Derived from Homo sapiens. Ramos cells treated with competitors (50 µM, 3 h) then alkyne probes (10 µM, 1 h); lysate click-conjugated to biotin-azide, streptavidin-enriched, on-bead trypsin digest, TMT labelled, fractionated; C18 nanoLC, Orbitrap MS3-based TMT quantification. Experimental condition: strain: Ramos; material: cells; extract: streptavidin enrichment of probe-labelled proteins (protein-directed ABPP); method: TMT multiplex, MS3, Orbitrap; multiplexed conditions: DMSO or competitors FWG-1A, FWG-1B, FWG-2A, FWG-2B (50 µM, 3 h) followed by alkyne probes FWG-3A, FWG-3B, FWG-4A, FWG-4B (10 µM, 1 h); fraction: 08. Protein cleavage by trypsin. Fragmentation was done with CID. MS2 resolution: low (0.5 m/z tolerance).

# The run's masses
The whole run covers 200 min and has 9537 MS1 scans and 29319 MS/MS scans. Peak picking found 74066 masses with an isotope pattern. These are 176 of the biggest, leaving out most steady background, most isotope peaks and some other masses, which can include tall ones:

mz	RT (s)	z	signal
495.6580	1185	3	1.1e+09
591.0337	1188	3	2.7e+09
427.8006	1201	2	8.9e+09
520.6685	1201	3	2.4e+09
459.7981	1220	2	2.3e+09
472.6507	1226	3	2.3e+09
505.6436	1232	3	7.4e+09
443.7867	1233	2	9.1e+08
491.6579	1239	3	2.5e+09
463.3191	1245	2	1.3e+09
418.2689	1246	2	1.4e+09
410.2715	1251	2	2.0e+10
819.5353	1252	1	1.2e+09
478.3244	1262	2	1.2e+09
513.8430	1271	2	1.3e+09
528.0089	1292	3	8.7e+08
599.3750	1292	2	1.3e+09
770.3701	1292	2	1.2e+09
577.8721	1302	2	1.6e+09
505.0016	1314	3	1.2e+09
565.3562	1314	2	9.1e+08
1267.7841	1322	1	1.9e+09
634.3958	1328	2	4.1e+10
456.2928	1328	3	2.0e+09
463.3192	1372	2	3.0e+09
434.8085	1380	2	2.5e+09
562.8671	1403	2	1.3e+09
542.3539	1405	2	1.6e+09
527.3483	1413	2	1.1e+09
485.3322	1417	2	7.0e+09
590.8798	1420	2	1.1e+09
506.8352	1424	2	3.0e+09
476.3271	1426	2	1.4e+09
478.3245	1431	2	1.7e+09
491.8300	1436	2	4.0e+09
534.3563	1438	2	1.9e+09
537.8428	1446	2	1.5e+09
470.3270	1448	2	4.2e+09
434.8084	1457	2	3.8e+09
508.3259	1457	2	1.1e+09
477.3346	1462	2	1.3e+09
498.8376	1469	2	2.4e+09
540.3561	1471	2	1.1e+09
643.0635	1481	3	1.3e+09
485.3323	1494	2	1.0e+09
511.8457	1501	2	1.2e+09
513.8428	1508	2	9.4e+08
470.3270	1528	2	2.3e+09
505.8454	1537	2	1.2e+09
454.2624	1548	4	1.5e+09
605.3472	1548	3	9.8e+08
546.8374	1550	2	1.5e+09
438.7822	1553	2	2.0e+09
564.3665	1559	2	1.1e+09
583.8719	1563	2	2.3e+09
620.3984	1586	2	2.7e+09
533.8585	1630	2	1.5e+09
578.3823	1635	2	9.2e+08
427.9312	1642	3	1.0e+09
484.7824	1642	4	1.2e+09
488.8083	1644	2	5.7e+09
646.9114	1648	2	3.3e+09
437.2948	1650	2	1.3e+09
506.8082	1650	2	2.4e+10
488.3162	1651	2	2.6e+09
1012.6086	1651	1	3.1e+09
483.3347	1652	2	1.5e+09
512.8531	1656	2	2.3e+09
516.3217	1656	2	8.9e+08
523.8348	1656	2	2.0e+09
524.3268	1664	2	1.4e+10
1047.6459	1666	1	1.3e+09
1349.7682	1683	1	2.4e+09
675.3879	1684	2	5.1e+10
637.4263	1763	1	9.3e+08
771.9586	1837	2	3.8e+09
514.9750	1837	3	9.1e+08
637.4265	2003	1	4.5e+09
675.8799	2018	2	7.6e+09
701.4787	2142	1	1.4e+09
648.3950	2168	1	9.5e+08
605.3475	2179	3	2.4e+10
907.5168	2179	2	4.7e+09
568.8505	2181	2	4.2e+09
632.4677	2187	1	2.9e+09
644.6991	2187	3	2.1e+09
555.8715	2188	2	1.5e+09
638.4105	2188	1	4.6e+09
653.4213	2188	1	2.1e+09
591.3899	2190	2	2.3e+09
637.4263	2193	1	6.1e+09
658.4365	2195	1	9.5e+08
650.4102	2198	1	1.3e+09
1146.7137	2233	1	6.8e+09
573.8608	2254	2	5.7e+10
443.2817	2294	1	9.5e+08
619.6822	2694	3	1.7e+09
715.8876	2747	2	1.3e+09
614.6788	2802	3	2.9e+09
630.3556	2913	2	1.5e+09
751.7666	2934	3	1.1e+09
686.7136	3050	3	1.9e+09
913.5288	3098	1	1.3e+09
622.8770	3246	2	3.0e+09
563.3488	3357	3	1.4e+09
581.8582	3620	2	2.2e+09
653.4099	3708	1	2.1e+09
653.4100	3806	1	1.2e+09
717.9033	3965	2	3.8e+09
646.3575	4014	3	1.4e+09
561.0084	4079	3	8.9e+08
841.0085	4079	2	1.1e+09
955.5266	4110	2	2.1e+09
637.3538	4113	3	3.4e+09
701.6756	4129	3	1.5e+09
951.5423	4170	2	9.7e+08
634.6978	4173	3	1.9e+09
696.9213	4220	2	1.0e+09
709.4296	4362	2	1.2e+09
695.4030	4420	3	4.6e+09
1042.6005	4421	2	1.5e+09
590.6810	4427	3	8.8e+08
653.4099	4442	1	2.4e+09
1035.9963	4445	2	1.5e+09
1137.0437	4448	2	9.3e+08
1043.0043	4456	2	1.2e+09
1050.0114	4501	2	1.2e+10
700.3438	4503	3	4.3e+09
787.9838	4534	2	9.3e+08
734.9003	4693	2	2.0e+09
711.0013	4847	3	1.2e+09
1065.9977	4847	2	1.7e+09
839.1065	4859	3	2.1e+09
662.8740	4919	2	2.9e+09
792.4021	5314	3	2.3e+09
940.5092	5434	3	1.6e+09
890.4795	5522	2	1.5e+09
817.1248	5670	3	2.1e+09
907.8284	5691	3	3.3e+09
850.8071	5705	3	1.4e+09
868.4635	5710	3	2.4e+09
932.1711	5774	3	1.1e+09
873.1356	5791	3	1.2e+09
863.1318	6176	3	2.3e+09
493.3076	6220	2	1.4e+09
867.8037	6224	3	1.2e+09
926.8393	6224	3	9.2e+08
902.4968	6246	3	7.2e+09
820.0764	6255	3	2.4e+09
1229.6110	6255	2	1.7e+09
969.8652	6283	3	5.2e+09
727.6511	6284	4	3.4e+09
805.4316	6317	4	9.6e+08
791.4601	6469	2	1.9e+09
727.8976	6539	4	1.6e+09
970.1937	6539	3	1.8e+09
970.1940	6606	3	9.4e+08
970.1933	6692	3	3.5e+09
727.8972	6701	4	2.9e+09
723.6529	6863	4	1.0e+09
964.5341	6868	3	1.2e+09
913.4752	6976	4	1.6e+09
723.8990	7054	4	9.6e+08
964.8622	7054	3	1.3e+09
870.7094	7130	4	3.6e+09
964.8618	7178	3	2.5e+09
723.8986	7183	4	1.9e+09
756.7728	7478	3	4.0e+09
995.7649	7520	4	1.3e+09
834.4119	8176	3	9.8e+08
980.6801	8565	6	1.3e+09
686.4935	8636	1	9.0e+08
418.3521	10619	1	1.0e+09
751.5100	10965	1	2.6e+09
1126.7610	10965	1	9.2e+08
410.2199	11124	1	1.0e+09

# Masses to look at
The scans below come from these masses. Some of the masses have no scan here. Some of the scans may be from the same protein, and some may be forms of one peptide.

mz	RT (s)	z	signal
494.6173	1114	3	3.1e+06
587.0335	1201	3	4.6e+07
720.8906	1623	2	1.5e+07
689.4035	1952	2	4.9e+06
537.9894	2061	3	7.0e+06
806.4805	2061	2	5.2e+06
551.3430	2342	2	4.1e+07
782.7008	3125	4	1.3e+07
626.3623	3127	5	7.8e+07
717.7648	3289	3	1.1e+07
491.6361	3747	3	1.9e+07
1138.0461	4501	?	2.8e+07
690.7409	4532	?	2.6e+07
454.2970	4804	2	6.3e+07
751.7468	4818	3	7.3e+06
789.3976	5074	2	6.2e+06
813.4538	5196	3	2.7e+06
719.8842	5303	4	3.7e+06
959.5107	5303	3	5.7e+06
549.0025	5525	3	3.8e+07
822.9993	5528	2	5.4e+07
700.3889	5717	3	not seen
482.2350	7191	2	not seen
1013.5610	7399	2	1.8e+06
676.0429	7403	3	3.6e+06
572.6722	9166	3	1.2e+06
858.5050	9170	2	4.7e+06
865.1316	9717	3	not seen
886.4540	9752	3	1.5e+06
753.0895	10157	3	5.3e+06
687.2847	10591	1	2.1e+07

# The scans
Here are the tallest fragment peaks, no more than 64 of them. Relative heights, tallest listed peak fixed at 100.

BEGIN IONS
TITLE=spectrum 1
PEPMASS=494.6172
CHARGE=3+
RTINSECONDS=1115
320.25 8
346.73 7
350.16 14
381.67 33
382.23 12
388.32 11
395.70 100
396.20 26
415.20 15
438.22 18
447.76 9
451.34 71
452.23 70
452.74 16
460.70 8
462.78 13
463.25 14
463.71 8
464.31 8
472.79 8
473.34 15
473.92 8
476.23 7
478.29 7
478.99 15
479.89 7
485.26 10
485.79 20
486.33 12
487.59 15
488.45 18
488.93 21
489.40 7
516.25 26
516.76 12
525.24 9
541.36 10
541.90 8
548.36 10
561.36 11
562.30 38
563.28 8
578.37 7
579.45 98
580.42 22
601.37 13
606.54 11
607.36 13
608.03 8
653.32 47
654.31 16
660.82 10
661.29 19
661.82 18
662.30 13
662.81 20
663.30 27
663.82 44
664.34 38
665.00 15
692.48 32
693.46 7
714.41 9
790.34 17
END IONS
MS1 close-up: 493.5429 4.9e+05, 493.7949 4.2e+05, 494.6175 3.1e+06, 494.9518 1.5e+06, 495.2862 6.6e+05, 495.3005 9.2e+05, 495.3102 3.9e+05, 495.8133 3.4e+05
Candidate peptides:
#1 [TMTpro]-STC[Carbamidomethyl]HLQK[TMTpro] | good
Protein: NACHT, LRR and PYD domains-containing protein 7 (NLRP7, Q8WX94)
Fragment annotation: y1 = 451.34, y2 = 579.45, y3 = 692.48, y3^2 = 346.73, y4^2 = 415.20, b3 = 653.32, b4 = 790.34, b4^2 = 395.70, b6^2 = 516.25, y2-18 = 561.36, precursor-18^3 = 488.93, y2 iso1 = 580.42, b3 iso1 = 654.31, y3 iso1 = 693.46

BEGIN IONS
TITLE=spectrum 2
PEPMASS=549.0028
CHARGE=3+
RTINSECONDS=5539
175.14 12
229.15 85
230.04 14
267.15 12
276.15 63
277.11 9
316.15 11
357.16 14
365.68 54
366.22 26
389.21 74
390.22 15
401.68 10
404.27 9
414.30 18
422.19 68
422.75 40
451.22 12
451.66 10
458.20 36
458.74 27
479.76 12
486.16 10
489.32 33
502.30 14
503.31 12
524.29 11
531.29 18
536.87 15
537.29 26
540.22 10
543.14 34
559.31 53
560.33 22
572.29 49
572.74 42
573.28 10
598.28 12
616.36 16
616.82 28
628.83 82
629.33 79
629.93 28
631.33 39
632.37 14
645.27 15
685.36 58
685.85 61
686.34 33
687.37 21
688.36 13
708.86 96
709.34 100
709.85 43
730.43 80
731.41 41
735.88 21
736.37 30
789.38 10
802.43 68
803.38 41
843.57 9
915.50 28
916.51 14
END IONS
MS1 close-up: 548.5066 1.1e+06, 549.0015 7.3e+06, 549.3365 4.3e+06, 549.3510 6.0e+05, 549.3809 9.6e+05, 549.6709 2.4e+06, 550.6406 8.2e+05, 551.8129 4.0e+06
Candidate peptides:
#1 [TMTpro]-VVGAVIDQGLITR | firm
Protein: Uncharacterized protein C11orf98 (C11orf98, E9PRG8)
Fragment annotation: y1 = 175.14, y2 = 276.15, y3 = 389.21, y4 = 502.30, y5 = 559.31, y7 = 802.43, y7^2 = 401.68, y8 = 915.50, y8^2 = 458.20, b1 = 404.27, b4 = 631.33, b5 = 730.43, b6 = 843.57, b6^2 = 422.19, b7^2 = 479.76, b9^2 = 572.74, b10^2 = 628.83, b11^2 = 685.85, b12^2 = 736.37, y3 iso1 = 390.22, b4 iso1 = 632.37, b5 iso1 = 731.41, y7 iso1 = 803.38, y8 iso1 = 916.51

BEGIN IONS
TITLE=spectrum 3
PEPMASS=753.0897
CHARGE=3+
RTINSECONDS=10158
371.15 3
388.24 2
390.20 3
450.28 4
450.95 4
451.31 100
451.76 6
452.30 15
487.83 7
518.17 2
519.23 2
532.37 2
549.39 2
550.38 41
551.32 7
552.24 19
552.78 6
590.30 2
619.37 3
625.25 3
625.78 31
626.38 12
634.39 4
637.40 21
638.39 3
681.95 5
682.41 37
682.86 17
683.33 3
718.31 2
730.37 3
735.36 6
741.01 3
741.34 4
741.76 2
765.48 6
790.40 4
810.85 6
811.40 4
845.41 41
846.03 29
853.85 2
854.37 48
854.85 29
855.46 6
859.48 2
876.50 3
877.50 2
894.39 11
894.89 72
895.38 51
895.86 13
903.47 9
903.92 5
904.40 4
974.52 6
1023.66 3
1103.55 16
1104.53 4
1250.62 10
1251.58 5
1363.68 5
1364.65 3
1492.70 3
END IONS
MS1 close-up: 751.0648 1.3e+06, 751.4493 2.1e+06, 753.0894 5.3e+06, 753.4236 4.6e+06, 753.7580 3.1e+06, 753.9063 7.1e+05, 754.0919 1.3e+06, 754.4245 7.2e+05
Candidate peptides:
#1 [TMTpro]-DIEQIAEFLEQSVK[TMTpro] | firm
Protein: DNA ligase 1 (LIG1, P18858)
Fragment annotation: y1 = 451.31, y2 = 550.38, y3 = 637.40, y4 = 765.48, y5 = 894.39, b4 = 790.40, b5 = 903.47, b6 = 974.52, b7 = 1103.55, b7^2 = 552.24, b8 = 1250.62, b8^2 = 625.78, b9 = 1363.68, b9^2 = 682.41, b10 = 1492.70, b11^2 = 810.85, b12^2 = 854.37, b13^2 = 903.92, y2-18 = 532.37, y3-18 = 619.37, y5-18 = 876.50, b12-18^2 = 845.41, b13-18^2 = 894.89, a3 = 634.39, y2 iso1 = 551.32, y3 iso1 = 638.39, b7 iso1 = 1104.53, b8 iso1 = 1251.58, b9 iso1 = 1364.65

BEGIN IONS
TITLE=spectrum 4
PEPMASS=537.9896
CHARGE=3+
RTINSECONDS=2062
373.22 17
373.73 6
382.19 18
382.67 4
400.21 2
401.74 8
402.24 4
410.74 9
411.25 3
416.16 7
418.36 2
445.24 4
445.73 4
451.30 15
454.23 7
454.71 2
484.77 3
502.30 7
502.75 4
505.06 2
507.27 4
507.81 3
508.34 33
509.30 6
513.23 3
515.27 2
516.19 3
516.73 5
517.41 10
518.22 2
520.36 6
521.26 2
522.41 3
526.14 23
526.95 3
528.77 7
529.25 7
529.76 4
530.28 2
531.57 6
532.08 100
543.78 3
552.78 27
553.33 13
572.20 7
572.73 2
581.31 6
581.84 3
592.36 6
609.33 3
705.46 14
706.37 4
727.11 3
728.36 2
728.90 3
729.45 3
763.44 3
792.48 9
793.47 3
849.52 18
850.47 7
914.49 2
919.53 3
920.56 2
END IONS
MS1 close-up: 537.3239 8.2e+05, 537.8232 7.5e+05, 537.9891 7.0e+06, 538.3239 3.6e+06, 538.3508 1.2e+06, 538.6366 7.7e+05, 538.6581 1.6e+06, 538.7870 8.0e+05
Candidate peptides:
#1 [TMTpro]-STVISGPGTGK[TMTpro] | firm
Protein: Hematopoietic SH2 domain-containing protein (HSH2D, Q96JZ2)
Fragment annotation: y1 = 451.30, y2 = 508.34, y3 = 609.33, y5 = 763.44, y5^2 = 382.19, y6^2 = 410.74, b4 = 705.46, b5 = 792.48, b6 = 849.52, b9^2 = 552.78, y5-18^2 = 373.22, precursor-18^3 = 532.08, y2 iso1 = 509.30, b4 iso1 = 706.37, b5 iso1 = 793.47, b6 iso1 = 850.47

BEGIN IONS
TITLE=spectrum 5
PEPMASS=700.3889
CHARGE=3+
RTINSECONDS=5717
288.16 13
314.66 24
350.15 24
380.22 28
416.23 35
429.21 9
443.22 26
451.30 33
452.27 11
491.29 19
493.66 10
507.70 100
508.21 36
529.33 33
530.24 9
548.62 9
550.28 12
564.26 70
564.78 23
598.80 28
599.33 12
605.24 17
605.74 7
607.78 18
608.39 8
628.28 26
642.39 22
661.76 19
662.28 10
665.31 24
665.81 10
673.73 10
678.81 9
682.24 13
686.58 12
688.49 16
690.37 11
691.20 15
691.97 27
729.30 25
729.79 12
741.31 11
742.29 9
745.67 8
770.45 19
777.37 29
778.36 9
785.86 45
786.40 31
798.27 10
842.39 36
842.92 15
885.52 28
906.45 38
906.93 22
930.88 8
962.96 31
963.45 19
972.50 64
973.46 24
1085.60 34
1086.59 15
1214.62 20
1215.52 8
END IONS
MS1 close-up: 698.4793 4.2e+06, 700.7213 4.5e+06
Candidate peptides:
#1 [TMTpro]-SVHAWEISDQLLQIR | firm
Protein: Transportin-3 (TNPO3, Q9Y5L0)
Fragment annotation: y2 = 288.16, y3 = 416.23, y4 = 529.33, y5 = 642.39, y6 = 770.45, y8 = 972.50, y9 = 1085.60, b2 = 491.29, b3 = 628.28, b3^2 = 314.66, b4^2 = 350.15, b6^2 = 507.70, b7^2 = 564.26, b9^2 = 665.31, b10^2 = 729.30, b11^2 = 785.86, b12^2 = 842.39, b13^2 = 906.45, b14^2 = 962.96, y11-18^2 = 691.97, y7^2 or b5^2 = 443.22, b8-18^2 or y10-18^2 = 598.80, y10^2 or b8^2 = 607.78, y7 or b5 = 885.52, y10 or b8 = 1214.62, y4 iso1 = 530.24, y8 iso1 = 973.46, y9 iso1 = 1086.59

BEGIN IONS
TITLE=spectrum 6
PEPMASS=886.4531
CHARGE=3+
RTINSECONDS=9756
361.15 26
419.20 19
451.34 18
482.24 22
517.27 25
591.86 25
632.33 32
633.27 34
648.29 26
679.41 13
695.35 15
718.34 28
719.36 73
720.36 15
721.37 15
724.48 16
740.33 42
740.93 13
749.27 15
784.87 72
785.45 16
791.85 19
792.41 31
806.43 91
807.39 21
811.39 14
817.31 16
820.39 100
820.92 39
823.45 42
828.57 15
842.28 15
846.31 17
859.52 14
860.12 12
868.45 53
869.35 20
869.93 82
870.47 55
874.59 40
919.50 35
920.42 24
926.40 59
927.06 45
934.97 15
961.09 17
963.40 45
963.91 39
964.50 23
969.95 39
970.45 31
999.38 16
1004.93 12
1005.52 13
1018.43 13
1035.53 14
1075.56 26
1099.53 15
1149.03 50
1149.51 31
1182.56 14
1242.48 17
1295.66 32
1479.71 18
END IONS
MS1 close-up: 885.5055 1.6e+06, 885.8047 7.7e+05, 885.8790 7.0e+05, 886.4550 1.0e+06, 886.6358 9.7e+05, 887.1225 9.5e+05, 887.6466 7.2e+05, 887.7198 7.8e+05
Candidate peptides:
#1 [TMTpro]-NPYLQDFLSAEGVLSSDGVWR | firm
Protein: Protein misato homolog 1 (MSTO1, Q9BUK6)
Fragment annotation: y2 = 361.15, y4 = 517.27, y5 = 632.33, y6 = 719.36, y7 = 806.43, y8 = 919.50, y10 = 1075.56, b1 = 419.20, b3 = 679.41, b6 = 1035.53, b7 = 1182.56, b7^2 = 591.86, b8 = 1295.66, b11^2 = 791.85, b12^2 = 820.39, b14^2 = 926.40, b15^2 = 969.95, b18^2 = 1099.53, b19^2 = 1149.03, b20^2 = 1242.48, b10-18^2 = 718.34, b15-18^2 = 961.09, y9 or b6-17 = 1018.43, y6 iso1 = 720.36, y7 iso1 = 807.39, y8 iso1 = 920.42

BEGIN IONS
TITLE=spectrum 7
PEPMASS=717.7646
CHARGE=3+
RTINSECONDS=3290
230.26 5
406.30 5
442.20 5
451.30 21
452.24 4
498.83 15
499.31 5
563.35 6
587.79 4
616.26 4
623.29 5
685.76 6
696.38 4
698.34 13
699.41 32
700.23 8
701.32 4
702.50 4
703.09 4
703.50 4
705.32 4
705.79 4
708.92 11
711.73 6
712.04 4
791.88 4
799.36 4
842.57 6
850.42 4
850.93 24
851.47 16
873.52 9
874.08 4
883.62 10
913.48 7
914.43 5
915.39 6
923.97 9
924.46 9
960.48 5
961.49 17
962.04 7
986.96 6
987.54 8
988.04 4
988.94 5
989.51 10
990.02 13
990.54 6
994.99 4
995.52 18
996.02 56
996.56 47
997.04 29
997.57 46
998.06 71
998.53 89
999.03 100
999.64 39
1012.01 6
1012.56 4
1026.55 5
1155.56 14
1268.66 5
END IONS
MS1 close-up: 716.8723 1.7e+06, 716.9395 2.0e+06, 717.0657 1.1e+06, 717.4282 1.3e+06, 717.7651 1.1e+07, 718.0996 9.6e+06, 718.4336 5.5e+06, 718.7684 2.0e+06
Candidate peptides:
#1 [TMTpro]-TYETNLEIK[TMTpro]K[TMTpro] | firm
Protein: NACHT, LRR and PYD domains-containing protein 7 (NLRP7, Q8WX94)
Fragment annotation: y1 = 451.30, y2 = 883.62, y3 = 996.56, y3^2 = 498.83, y4^2 = 563.35, y8^2 = 791.88, y9^2 = 873.52, b1 = 406.30, b3 = 698.34, b4 = 799.36, b5 = 913.48, b6 = 1026.55, b7 = 1155.56, b8 = 1268.66, b9^2 = 850.93, y1 iso1 = 452.24, b5 iso1 = 914.43

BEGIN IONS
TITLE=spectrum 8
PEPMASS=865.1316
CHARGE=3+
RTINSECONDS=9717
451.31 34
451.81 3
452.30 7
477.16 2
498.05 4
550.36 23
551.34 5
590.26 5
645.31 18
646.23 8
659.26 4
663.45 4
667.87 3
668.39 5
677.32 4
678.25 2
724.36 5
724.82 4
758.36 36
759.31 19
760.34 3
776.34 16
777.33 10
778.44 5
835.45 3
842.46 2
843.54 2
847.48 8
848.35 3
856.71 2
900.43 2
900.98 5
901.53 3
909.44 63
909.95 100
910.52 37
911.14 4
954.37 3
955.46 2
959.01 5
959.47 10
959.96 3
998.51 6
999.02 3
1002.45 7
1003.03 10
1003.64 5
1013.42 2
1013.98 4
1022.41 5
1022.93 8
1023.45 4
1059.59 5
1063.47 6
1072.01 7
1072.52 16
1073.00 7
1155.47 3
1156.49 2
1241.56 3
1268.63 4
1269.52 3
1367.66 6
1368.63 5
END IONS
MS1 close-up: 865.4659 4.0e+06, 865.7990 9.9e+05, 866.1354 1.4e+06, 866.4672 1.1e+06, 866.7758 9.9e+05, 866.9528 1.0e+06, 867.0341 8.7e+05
Candidate peptides:
#1 DDVFLSVPC[Carbamidomethyl]ILGQNGISDLVK[TMTpro] | firm
Protein: L-lactate dehydrogenase A chain (LDHA, P00338)
Fragment annotation: y1 = 451.31, y2 = 550.36, y3 = 663.45, y10^2 = 667.87, y11^2 = 724.36, y14^2 = 909.95, y15^2 = 959.47, y16^2 = 1003.03, b4 = 477.16, b5 = 590.26, b6 = 677.32, b7 = 776.34, b19^2 = 1022.93, b20^2 = 1072.52, y3-18 = 645.31, y5-18 = 847.48, b7-18 = 758.36, y2 iso1 = 551.34, y3-18 iso1 = 646.23, b6 iso1 = 678.25, b7-18 iso1 = 759.31, b7 iso1 = 777.33, y5-18 iso1 = 848.35

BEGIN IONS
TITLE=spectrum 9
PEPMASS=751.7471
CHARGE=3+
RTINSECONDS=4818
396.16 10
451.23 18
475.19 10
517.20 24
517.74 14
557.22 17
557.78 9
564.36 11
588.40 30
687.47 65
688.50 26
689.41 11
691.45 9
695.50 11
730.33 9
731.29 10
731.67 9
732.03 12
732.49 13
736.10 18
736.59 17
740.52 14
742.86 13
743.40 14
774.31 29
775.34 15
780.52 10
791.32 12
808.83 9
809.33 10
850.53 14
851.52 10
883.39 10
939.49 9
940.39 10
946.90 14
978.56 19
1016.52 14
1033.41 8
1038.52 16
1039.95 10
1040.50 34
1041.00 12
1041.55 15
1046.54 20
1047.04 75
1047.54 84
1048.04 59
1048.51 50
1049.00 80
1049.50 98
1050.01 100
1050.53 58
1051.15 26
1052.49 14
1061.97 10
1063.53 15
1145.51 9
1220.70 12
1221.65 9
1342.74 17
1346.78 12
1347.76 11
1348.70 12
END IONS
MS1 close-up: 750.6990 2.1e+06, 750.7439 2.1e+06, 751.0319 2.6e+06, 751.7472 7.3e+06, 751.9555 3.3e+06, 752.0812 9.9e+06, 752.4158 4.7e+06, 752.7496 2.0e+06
Candidate peptides:
#1 [TMTpro]-GLIVYQLENQPSEFRR | firm
Protein: mRNA export factor RAE1 (RAE1, P78406)
Fragment annotation: y6 = 791.32, y8 = 1033.41, y15^2 = 946.90, b2 = 475.19, b3 = 588.40, b4 = 687.47, b5 = 850.53, b6 = 978.56, b8 = 1220.70, b10^2 = 732.03, b11^2 = 780.52, b15^2 = 1040.50, y8^2 or y12-18^3 = 517.20, b4 iso1 = 688.50, b8 iso1 = 1221.65

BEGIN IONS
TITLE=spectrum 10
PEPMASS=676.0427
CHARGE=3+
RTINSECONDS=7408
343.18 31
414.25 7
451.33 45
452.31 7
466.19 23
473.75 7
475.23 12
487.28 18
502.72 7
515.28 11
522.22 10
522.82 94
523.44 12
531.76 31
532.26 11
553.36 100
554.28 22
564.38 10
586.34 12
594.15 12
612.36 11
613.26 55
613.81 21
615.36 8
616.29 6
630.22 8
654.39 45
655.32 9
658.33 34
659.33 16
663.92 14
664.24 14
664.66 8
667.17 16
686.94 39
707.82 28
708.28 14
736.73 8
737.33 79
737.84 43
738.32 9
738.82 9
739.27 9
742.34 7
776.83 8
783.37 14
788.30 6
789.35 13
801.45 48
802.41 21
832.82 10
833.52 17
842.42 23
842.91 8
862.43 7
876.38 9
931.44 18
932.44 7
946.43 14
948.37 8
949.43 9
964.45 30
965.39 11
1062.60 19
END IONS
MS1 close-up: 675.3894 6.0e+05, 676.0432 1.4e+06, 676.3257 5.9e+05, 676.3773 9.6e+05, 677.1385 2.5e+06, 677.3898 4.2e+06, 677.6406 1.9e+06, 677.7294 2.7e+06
Candidate peptides:
#1 [TMTpro]-VESLESLYFTPIPAR | firm
Protein: Nuclear mitotic apparatus protein 1 (NUMA1, Q14980)
Fragment annotation: y3 = 343.18, y5 = 553.36, y6 = 654.39, y7 = 801.45, y8 = 964.45, b5 = 862.43, b6 = 949.43, b7 = 1062.60, b7^2 = 531.76, b8^2 = 613.26, b9^2 = 686.94, b10^2 = 737.33, b12^2 = 842.42, y8-18^2 = 473.75, b2-18 = 515.28, b7-18^2 = 522.82, b11-18^2 = 776.83, b12-18^2 = 833.52, y5 iso1 = 554.28, y6 iso1 = 655.32, y7 iso1 = 802.41, y8 iso1 = 965.39

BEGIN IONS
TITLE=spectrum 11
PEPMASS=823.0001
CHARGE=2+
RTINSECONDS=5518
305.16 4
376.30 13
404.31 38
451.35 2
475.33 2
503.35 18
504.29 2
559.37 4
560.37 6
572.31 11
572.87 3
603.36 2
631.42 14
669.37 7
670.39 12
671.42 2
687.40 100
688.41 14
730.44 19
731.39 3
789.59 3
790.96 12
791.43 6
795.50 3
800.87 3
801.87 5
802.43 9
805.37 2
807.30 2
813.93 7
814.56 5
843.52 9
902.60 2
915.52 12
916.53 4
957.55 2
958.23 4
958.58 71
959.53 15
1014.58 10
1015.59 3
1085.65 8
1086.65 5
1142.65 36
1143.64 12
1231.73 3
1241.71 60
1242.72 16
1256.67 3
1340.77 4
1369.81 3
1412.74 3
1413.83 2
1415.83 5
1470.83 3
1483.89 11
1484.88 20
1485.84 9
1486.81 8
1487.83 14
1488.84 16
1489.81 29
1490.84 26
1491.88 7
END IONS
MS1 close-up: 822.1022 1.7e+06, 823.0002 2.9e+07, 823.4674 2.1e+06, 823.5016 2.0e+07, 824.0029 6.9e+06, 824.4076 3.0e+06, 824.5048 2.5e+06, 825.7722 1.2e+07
Same neutral mass as scan 2, at another charge and at about the same time. Recurring here: scan 2's b1, b4, b5, b6, y5, y7 and y8.
Candidate peptides:
#1 [TMTpro]-VVGAVIDQGLITR | firm
Protein: Uncharacterized protein C11orf98 (C11orf98, E9PRG8)
Fragment annotation: y5 = 559.37, y6 = 687.40, y7 = 802.43, y8 = 915.52, y9 = 1014.58, y10 = 1085.65, y11 = 1142.65, y11^2 = 572.31, y12 = 1241.71, b1 = 404.31, b2 = 503.35, b3 = 560.37, b4 = 631.42, b5 = 730.44, b6 = 843.52, b7 = 958.58, b8 = 1086.65, b10 = 1256.67, b11 = 1369.81, b12 = 1470.83, y6-18 = 669.37, y6-17 = 670.39, a1 = 376.30, a2 = 475.33, a4 = 603.36, b2 iso1 = 504.29, y6-17 iso1 = 671.42, y6 iso1 = 688.41, b5 iso1 = 731.39, y8 iso1 = 916.53, b7 iso1 = 959.53, y9 iso1 = 1015.59, y12 iso1 = 1242.72

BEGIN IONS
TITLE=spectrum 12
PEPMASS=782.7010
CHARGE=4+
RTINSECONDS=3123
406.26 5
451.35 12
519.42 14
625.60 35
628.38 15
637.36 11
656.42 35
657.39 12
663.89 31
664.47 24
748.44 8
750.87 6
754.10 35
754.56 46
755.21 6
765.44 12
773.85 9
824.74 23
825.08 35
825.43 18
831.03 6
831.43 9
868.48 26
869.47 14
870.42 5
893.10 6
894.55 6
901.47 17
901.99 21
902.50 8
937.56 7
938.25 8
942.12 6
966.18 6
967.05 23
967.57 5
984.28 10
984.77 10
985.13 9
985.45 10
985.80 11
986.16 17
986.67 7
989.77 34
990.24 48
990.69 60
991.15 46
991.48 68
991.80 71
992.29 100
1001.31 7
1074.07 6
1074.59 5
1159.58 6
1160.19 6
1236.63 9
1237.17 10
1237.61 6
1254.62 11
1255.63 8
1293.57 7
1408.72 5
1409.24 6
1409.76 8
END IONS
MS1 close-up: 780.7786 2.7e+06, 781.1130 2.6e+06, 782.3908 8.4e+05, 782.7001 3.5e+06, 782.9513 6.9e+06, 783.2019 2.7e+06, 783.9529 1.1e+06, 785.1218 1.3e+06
Candidate peptides:
#1 [TMTpro]-TLHPDLGTDK[TMTpro]DK[TMTpro]EQWK[TMTpro] | firm
Protein: L-lactate dehydrogenase A chain (LDHA, P00338)
Fragment annotation: y1 = 451.35, y2 = 637.36, y3 = 765.44, y4 = 894.55, y7^2 = 937.56, y10^2 = 1074.07, y11^3 = 754.56, y13^3 = 825.08, b1 = 406.26, b2 = 519.42, b3 = 656.42, b5 = 868.48, b9 = 1254.62, b11^2 = 901.99, b14^3 = 831.43, y8-18^2 = 986.16, y8^3 or y5^2 = 663.89, y3-17 or y11-18^3 = 748.44, y13^2 or b9-18 = 1236.63, b3 iso1 = 657.39, b5 iso1 = 869.47, b9 iso1 = 1255.63

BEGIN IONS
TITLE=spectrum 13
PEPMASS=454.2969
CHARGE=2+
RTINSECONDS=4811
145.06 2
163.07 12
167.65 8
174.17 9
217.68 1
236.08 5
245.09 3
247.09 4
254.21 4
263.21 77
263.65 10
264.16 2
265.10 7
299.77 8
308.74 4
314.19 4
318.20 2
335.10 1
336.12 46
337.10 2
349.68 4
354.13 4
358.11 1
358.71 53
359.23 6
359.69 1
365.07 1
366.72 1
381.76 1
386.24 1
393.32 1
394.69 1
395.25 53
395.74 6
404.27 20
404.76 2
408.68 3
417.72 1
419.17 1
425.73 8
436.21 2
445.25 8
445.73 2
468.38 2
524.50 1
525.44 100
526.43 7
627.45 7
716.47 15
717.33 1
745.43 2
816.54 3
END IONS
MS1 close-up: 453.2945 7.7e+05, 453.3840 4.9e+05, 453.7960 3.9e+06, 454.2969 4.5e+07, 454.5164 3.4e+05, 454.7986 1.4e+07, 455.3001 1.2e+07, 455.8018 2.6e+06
Candidate peptides: none found

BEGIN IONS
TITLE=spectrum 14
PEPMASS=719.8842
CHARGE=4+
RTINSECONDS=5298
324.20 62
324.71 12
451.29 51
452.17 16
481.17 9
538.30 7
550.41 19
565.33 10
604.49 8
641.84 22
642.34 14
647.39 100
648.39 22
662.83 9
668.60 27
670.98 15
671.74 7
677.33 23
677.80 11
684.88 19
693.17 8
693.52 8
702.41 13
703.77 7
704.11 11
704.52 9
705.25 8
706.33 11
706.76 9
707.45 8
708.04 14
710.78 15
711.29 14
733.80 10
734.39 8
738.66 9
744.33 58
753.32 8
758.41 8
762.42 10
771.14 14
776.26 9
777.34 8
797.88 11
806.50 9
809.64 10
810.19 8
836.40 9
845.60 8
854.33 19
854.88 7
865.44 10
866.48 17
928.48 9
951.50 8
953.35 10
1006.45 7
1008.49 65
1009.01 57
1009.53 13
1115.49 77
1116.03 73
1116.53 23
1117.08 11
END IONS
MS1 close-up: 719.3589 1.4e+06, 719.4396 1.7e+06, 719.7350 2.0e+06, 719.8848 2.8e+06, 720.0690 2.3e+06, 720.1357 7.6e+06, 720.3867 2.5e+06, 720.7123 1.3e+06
Candidate peptides:
#1 [TMTpro]-M[Oxidation]WDLSSNQAIQIAQHDAPVK[TMTpro] | firm
Protein: mRNA export factor RAE1 (RAE1, P78406)
Fragment annotation: y1 = 451.29, y2 = 550.41, y3 = 647.39, y3^2 = 324.20, y11^2 = 762.42, y16^2 = 1006.45, b3 = 753.32, b4 = 866.48, b5 = 953.35, b10^2 = 733.80, b12^2 = 854.33, b17^2 = 1115.49, b12-18^2 = 845.60, y9^2 or b8^2 = 641.84, b11^2 or y12^2 = 797.88, y3 iso1 = 648.39

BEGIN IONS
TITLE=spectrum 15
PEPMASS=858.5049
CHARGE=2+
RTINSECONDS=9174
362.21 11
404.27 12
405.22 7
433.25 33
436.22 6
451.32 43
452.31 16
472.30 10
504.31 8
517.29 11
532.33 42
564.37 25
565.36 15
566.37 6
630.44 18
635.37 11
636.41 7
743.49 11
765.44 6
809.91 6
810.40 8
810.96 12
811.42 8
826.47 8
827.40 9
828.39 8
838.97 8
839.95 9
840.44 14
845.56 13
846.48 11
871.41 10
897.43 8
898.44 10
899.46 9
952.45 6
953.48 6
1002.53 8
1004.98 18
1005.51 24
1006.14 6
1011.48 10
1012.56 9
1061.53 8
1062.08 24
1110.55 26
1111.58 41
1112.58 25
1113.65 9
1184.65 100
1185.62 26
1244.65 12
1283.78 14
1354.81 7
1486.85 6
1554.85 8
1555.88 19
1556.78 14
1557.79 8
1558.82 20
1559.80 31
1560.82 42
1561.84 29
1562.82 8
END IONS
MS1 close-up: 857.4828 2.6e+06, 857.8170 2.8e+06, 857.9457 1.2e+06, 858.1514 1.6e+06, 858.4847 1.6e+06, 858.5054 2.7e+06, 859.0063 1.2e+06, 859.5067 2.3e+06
Candidate peptides:
#1 [TMTpro]-GAVPLEMLEIALR | firm
Protein: Dual specificity protein kinase TTK (TTK, P33981)
Fragment annotation: y4 = 472.30, y7 = 845.56, y10 = 1184.65, y11 = 1283.78, y12 = 1354.81, b1 = 362.21, b2 = 433.25, b3 = 532.33, b6 = 871.41, b7 = 1002.53, b9 = 1244.65, a3 = 504.31, y10 iso1 = 1185.62

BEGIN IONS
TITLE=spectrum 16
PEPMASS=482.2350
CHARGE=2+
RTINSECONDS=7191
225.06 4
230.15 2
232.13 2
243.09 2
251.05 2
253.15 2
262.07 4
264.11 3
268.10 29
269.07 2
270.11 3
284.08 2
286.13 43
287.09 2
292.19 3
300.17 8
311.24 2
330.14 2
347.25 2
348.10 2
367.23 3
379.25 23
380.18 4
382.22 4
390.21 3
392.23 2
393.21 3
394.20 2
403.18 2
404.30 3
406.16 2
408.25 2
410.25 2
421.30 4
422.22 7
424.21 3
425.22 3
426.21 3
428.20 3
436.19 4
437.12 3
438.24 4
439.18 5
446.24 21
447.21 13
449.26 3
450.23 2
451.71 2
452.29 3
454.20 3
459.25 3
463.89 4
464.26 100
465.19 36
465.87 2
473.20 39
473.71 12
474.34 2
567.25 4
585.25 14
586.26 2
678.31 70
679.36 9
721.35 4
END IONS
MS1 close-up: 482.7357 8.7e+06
Candidate peptides: unassigned

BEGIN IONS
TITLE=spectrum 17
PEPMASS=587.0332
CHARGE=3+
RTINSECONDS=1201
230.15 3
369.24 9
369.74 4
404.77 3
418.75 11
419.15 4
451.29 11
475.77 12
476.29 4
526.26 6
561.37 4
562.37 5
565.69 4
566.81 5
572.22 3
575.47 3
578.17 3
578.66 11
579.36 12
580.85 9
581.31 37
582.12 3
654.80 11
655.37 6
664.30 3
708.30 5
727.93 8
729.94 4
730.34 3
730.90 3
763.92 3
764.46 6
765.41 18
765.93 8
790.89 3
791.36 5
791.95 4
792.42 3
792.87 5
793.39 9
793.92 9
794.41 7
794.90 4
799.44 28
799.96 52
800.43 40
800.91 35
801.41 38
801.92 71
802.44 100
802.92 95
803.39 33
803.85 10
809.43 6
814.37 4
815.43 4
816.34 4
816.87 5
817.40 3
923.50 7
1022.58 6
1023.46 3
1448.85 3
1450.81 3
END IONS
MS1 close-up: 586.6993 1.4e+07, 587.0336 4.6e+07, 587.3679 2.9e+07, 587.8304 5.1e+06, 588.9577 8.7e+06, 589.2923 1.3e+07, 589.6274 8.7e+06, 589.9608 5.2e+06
Candidate peptides:
#1 [TMTpro]-K[TMTpro]VNTEQK[TMTpro] | good
Protein: Dual specificity protein kinase TTK (TTK, P33981)
Fragment annotation: y1 = 451.29, y2 = 579.36, y3 = 708.30, y4 = 809.43, y5 = 923.50, y6 = 1022.58, b1^2 = 369.24, b2^2 = 418.75, b3^2 = 475.77, b4^2 = 526.26, b6^2 = 654.80, y2-18 = 561.37, y2-17 = 562.37, precursor-18^3 = 581.31, y6 iso1 = 1023.46

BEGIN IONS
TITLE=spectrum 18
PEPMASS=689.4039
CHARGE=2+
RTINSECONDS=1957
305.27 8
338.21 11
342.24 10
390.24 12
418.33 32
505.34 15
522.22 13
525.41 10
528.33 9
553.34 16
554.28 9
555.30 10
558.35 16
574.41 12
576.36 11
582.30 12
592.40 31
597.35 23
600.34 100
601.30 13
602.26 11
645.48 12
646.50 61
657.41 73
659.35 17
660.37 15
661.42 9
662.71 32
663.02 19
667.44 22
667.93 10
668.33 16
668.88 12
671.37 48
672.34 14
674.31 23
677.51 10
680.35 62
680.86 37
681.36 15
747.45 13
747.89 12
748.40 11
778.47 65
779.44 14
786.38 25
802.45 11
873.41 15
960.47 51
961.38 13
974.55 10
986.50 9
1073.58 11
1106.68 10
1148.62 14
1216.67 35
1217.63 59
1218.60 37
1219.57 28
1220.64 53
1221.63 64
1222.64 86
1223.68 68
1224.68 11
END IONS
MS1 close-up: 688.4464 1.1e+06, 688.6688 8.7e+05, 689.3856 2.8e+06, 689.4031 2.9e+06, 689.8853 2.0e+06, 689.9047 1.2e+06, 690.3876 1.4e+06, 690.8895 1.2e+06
Candidate peptides:
#1 [TMTpro]-SAITTTINPR | good
Protein: Integrin beta-7 (ITGB7, P26010)
Fragment annotation: y5 = 600.34, y7 = 802.45, y9 = 986.50, b3 = 576.36, b4 = 677.51, b5 = 778.47, b8 = 1106.68, y5-18 = 582.30, b3-18 = 558.35, b4-18 = 659.35, b7-18 = 974.55, precursor-18^2 = 680.35, y5 iso1 = 601.30, b5 iso1 = 779.44

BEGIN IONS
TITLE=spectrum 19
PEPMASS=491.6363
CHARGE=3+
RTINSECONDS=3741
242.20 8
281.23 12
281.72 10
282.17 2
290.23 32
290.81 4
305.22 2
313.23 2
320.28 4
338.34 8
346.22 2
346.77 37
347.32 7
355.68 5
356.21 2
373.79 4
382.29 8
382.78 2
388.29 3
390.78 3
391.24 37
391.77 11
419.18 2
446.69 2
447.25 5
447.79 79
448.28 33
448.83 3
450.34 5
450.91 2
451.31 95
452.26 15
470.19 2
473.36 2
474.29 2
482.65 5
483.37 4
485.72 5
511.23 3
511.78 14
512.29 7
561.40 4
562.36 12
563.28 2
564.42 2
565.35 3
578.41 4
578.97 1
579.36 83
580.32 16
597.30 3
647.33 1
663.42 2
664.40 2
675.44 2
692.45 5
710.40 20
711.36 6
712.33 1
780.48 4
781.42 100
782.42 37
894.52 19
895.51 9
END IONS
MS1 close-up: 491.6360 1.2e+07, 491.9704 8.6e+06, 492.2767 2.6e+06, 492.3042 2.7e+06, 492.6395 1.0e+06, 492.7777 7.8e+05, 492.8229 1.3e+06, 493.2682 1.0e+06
Candidate peptides:
#1 [TMTpro]-EYLALQK[TMTpro] | fair
Protein: La-related protein 7 (LARP7, Q4G0J3), if the peptide is right
Fragment annotation: y1 = 451.31, y2 = 579.36, y2^2 = 290.23, y3 = 692.45, y3^2 = 346.77, b2 = 597.30, b3 = 710.40, b4 = 781.42, b4^2 = 391.24, b5 = 894.52, b5^2 = 447.79, b6^2 = 511.78, y2-18 = 561.40, y2-17 = 562.36, y4^2 or b4-18^2 = 382.29, y1 iso1 = 452.26, y2-17 iso1 = 563.28, y2 iso1 = 580.32, b3 iso1 = 711.36, b4 iso1 = 782.42, b5 iso1 = 895.51

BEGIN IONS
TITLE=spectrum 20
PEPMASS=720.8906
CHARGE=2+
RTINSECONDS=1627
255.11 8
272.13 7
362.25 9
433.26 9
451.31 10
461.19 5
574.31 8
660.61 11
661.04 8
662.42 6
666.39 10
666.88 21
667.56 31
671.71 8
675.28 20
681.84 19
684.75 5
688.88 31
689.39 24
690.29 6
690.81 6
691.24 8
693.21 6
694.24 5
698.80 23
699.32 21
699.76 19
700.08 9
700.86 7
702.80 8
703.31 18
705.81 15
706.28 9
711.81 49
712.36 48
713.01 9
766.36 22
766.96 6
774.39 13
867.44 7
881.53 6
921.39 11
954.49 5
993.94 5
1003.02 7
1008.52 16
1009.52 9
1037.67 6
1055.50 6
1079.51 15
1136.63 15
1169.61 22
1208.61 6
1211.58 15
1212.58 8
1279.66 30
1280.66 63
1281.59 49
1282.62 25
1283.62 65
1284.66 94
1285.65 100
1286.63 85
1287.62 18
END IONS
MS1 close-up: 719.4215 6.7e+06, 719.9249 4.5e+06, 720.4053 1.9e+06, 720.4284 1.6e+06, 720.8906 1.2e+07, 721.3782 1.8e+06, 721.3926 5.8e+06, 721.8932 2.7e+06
Candidate peptides:
#1 [TMTpro]-GASFVTSTNPR | firm
Protein: DNA ligase 3 (LIG3, P49916)
Fragment annotation: y2 = 272.13, y5 = 574.31, y6 = 675.28, y7 = 774.39, y8 = 921.39, y8^2 = 461.19, y9 = 1008.52, y10 = 1079.51, b1 = 362.25, b2 = 433.26, b5 = 766.36, b6 = 867.44, b7 = 954.49, b8 = 1055.50, b9 = 1169.61, y2-17 = 255.11, b8-18 = 1037.67, precursor-18^2 = 711.81, y9 iso1 = 1009.52

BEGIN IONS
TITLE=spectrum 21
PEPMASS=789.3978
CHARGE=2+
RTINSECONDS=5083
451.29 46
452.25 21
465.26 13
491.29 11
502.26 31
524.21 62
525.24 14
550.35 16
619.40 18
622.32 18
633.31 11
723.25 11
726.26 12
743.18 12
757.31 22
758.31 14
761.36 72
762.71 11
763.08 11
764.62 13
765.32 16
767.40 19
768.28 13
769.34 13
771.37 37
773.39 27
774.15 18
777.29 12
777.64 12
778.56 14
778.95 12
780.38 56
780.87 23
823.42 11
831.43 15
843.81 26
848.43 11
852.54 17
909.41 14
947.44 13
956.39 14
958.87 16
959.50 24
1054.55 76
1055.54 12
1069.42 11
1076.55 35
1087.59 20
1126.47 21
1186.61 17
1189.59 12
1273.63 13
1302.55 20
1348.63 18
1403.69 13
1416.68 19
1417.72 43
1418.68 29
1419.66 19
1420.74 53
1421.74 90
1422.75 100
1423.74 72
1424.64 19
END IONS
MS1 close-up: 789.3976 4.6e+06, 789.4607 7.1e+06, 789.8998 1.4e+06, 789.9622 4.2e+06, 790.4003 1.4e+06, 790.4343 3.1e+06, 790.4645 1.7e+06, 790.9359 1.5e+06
Candidate peptides:
#1 [TMTpro]-FGITESDWYR | firm
Protein: Protein BANP (BANP, Q8N9N5)
Fragment annotation: y3 = 524.21, y5 = 726.26, y7 = 956.39, y8 = 1069.42, y9 = 1126.47, b3 = 622.32, b4 = 723.25, b5 = 852.54, b7 = 1054.55, b9 = 1403.69, b2-18 = 491.29, precursor-18^2 = 780.38, y3 iso1 = 525.24, b7 iso1 = 1055.54

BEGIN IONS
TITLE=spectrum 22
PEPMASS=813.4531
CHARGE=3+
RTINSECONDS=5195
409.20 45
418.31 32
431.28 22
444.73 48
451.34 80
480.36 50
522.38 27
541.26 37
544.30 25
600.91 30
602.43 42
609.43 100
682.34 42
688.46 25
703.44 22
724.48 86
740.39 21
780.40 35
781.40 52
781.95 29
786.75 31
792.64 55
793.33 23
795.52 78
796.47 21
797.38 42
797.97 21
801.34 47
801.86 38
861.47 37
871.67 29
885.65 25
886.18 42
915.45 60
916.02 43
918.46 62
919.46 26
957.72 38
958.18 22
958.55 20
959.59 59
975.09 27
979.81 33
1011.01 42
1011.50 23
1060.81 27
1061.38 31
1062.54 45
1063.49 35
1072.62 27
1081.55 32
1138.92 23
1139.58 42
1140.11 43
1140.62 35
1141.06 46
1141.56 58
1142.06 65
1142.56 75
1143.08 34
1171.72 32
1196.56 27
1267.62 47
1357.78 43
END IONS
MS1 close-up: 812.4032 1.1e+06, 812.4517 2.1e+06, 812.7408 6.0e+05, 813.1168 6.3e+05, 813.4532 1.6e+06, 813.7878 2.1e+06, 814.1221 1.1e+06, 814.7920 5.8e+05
Candidate peptides:
#1 [TMTpro]-IALTGGAALVADYGHDGTK[TMTpro] | firm
Protein: Protein arginine methyltransferase NDUFAF7, mitochondrial (NDUFAF7, Q7L592)
Fragment annotation: y1 = 451.34, y3 = 609.43, y4 = 724.48, y5 = 861.47, y5^2 = 431.28, y6 = 918.46, y7 = 1081.55, y8 = 1196.56, y9 = 1267.62, y11^2 = 740.39, y18^2 = 1011.01, b1 = 418.31, b3 = 602.43, b4 = 703.44, b8 = 959.59, b9 = 1072.62, b10 = 1171.72, b12 = 1357.78, b16^2 = 915.45, y7^2 or y13^3 = 541.26, y6 iso1 = 919.46

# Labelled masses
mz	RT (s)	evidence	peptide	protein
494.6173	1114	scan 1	[TMTpro]-STC[Carbamidomethyl]HLQK[TMTpro]	NLRP7
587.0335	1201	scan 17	[TMTpro]-K[TMTpro]VNTEQK[TMTpro]	TTK
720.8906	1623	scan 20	[TMTpro]-GASFVTSTNPR	LIG3
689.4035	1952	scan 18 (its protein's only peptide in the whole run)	[TMTpro]-SAITTTINPR	ITGB7 (rests on one peptide)
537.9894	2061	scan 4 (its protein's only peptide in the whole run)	[TMTpro]-STVISGPGTGK[TMTpro]	HSH2D (rests on one peptide)
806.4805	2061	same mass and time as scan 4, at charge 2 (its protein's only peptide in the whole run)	[TMTpro]-STVISGPGTGK[TMTpro]	HSH2D (rests on one peptide)
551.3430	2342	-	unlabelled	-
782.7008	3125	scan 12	[TMTpro]-TLHPDLGTDK[TMTpro]DK[TMTpro]EQWK[TMTpro]	LDHA
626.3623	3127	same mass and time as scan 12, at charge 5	[TMTpro]-TLHPDLGTDK[TMTpro]DK[TMTpro]EQWK[TMTpro]	LDHA
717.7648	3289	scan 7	[TMTpro]-TYETNLEIK[TMTpro]K[TMTpro]	NLRP7
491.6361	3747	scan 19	[TMTpro]-EYLALQK[TMTpro] (uncertain)	LARP7, if the peptide is right
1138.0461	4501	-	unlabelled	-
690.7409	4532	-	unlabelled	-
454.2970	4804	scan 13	unlabelled	-
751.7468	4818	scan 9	[TMTpro]-GLIVYQLENQPSEFRR	RAE1
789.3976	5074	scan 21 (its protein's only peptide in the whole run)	[TMTpro]-FGITESDWYR	BANP (rests on one peptide)
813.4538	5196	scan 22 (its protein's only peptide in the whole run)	[TMTpro]-IALTGGAALVADYGHDGTK[TMTpro]	NDUFAF7 (rests on one peptide)
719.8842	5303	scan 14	[TMTpro]-M[Oxidation]WDLSSNQAIQIAQHDAPVK[TMTpro]	RAE1
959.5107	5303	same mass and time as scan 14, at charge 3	[TMTpro]-M[Oxidation]WDLSSNQAIQIAQHDAPVK[TMTpro]	RAE1
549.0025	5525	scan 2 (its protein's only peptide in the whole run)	[TMTpro]-VVGAVIDQGLITR	C11orf98 (rests on one peptide)
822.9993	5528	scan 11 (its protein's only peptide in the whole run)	[TMTpro]-VVGAVIDQGLITR	C11orf98 (rests on one peptide)
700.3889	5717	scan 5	[TMTpro]-SVHAWEISDQLLQIR	TNPO3
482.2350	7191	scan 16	unlabelled	-
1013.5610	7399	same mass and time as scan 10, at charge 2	[TMTpro]-VESLESLYFTPIPAR	NUMA1
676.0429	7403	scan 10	[TMTpro]-VESLESLYFTPIPAR	NUMA1
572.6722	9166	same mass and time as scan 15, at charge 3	[TMTpro]-GAVPLEMLEIALR	TTK
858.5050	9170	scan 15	[TMTpro]-GAVPLEMLEIALR	TTK
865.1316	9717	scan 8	DDVFLSVPC[Carbamidomethyl]ILGQNGISDLVK[TMTpro]	LDHA
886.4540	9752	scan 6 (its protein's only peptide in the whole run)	[TMTpro]-NPYLQDFLSAEGVLSSDGVWR	MSTO1 (rests on one peptide)
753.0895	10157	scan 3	[TMTpro]-DIEQIAEFLEQSVK[TMTpro]	LIG1
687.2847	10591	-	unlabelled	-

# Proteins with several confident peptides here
- Scans 1 and 7: 2 peptides of NACHT, LRR and PYD domains-containing protein 7 (NLRP7, Q8WX94). These scans cover residues 702-708 and 940-949 of its 980 residues.
- Scans 8 and 12: 2 peptides of L-lactate dehydrogenase A chain (LDHA, P00338). These scans cover residues 213-228 and 285-305 of its 332 residues.
- Scans 9 and 14: 2 peptides of mRNA export factor RAE1 (RAE1, P78406). These scans cover residues 112-131 and 191-206 of its 368 residues.
- Scans 15 and 17: 2 peptides of Dual specificity protein kinase TTK (TTK, P33981). These scans cover residues 173-185 and 415-421 of its 857 residues.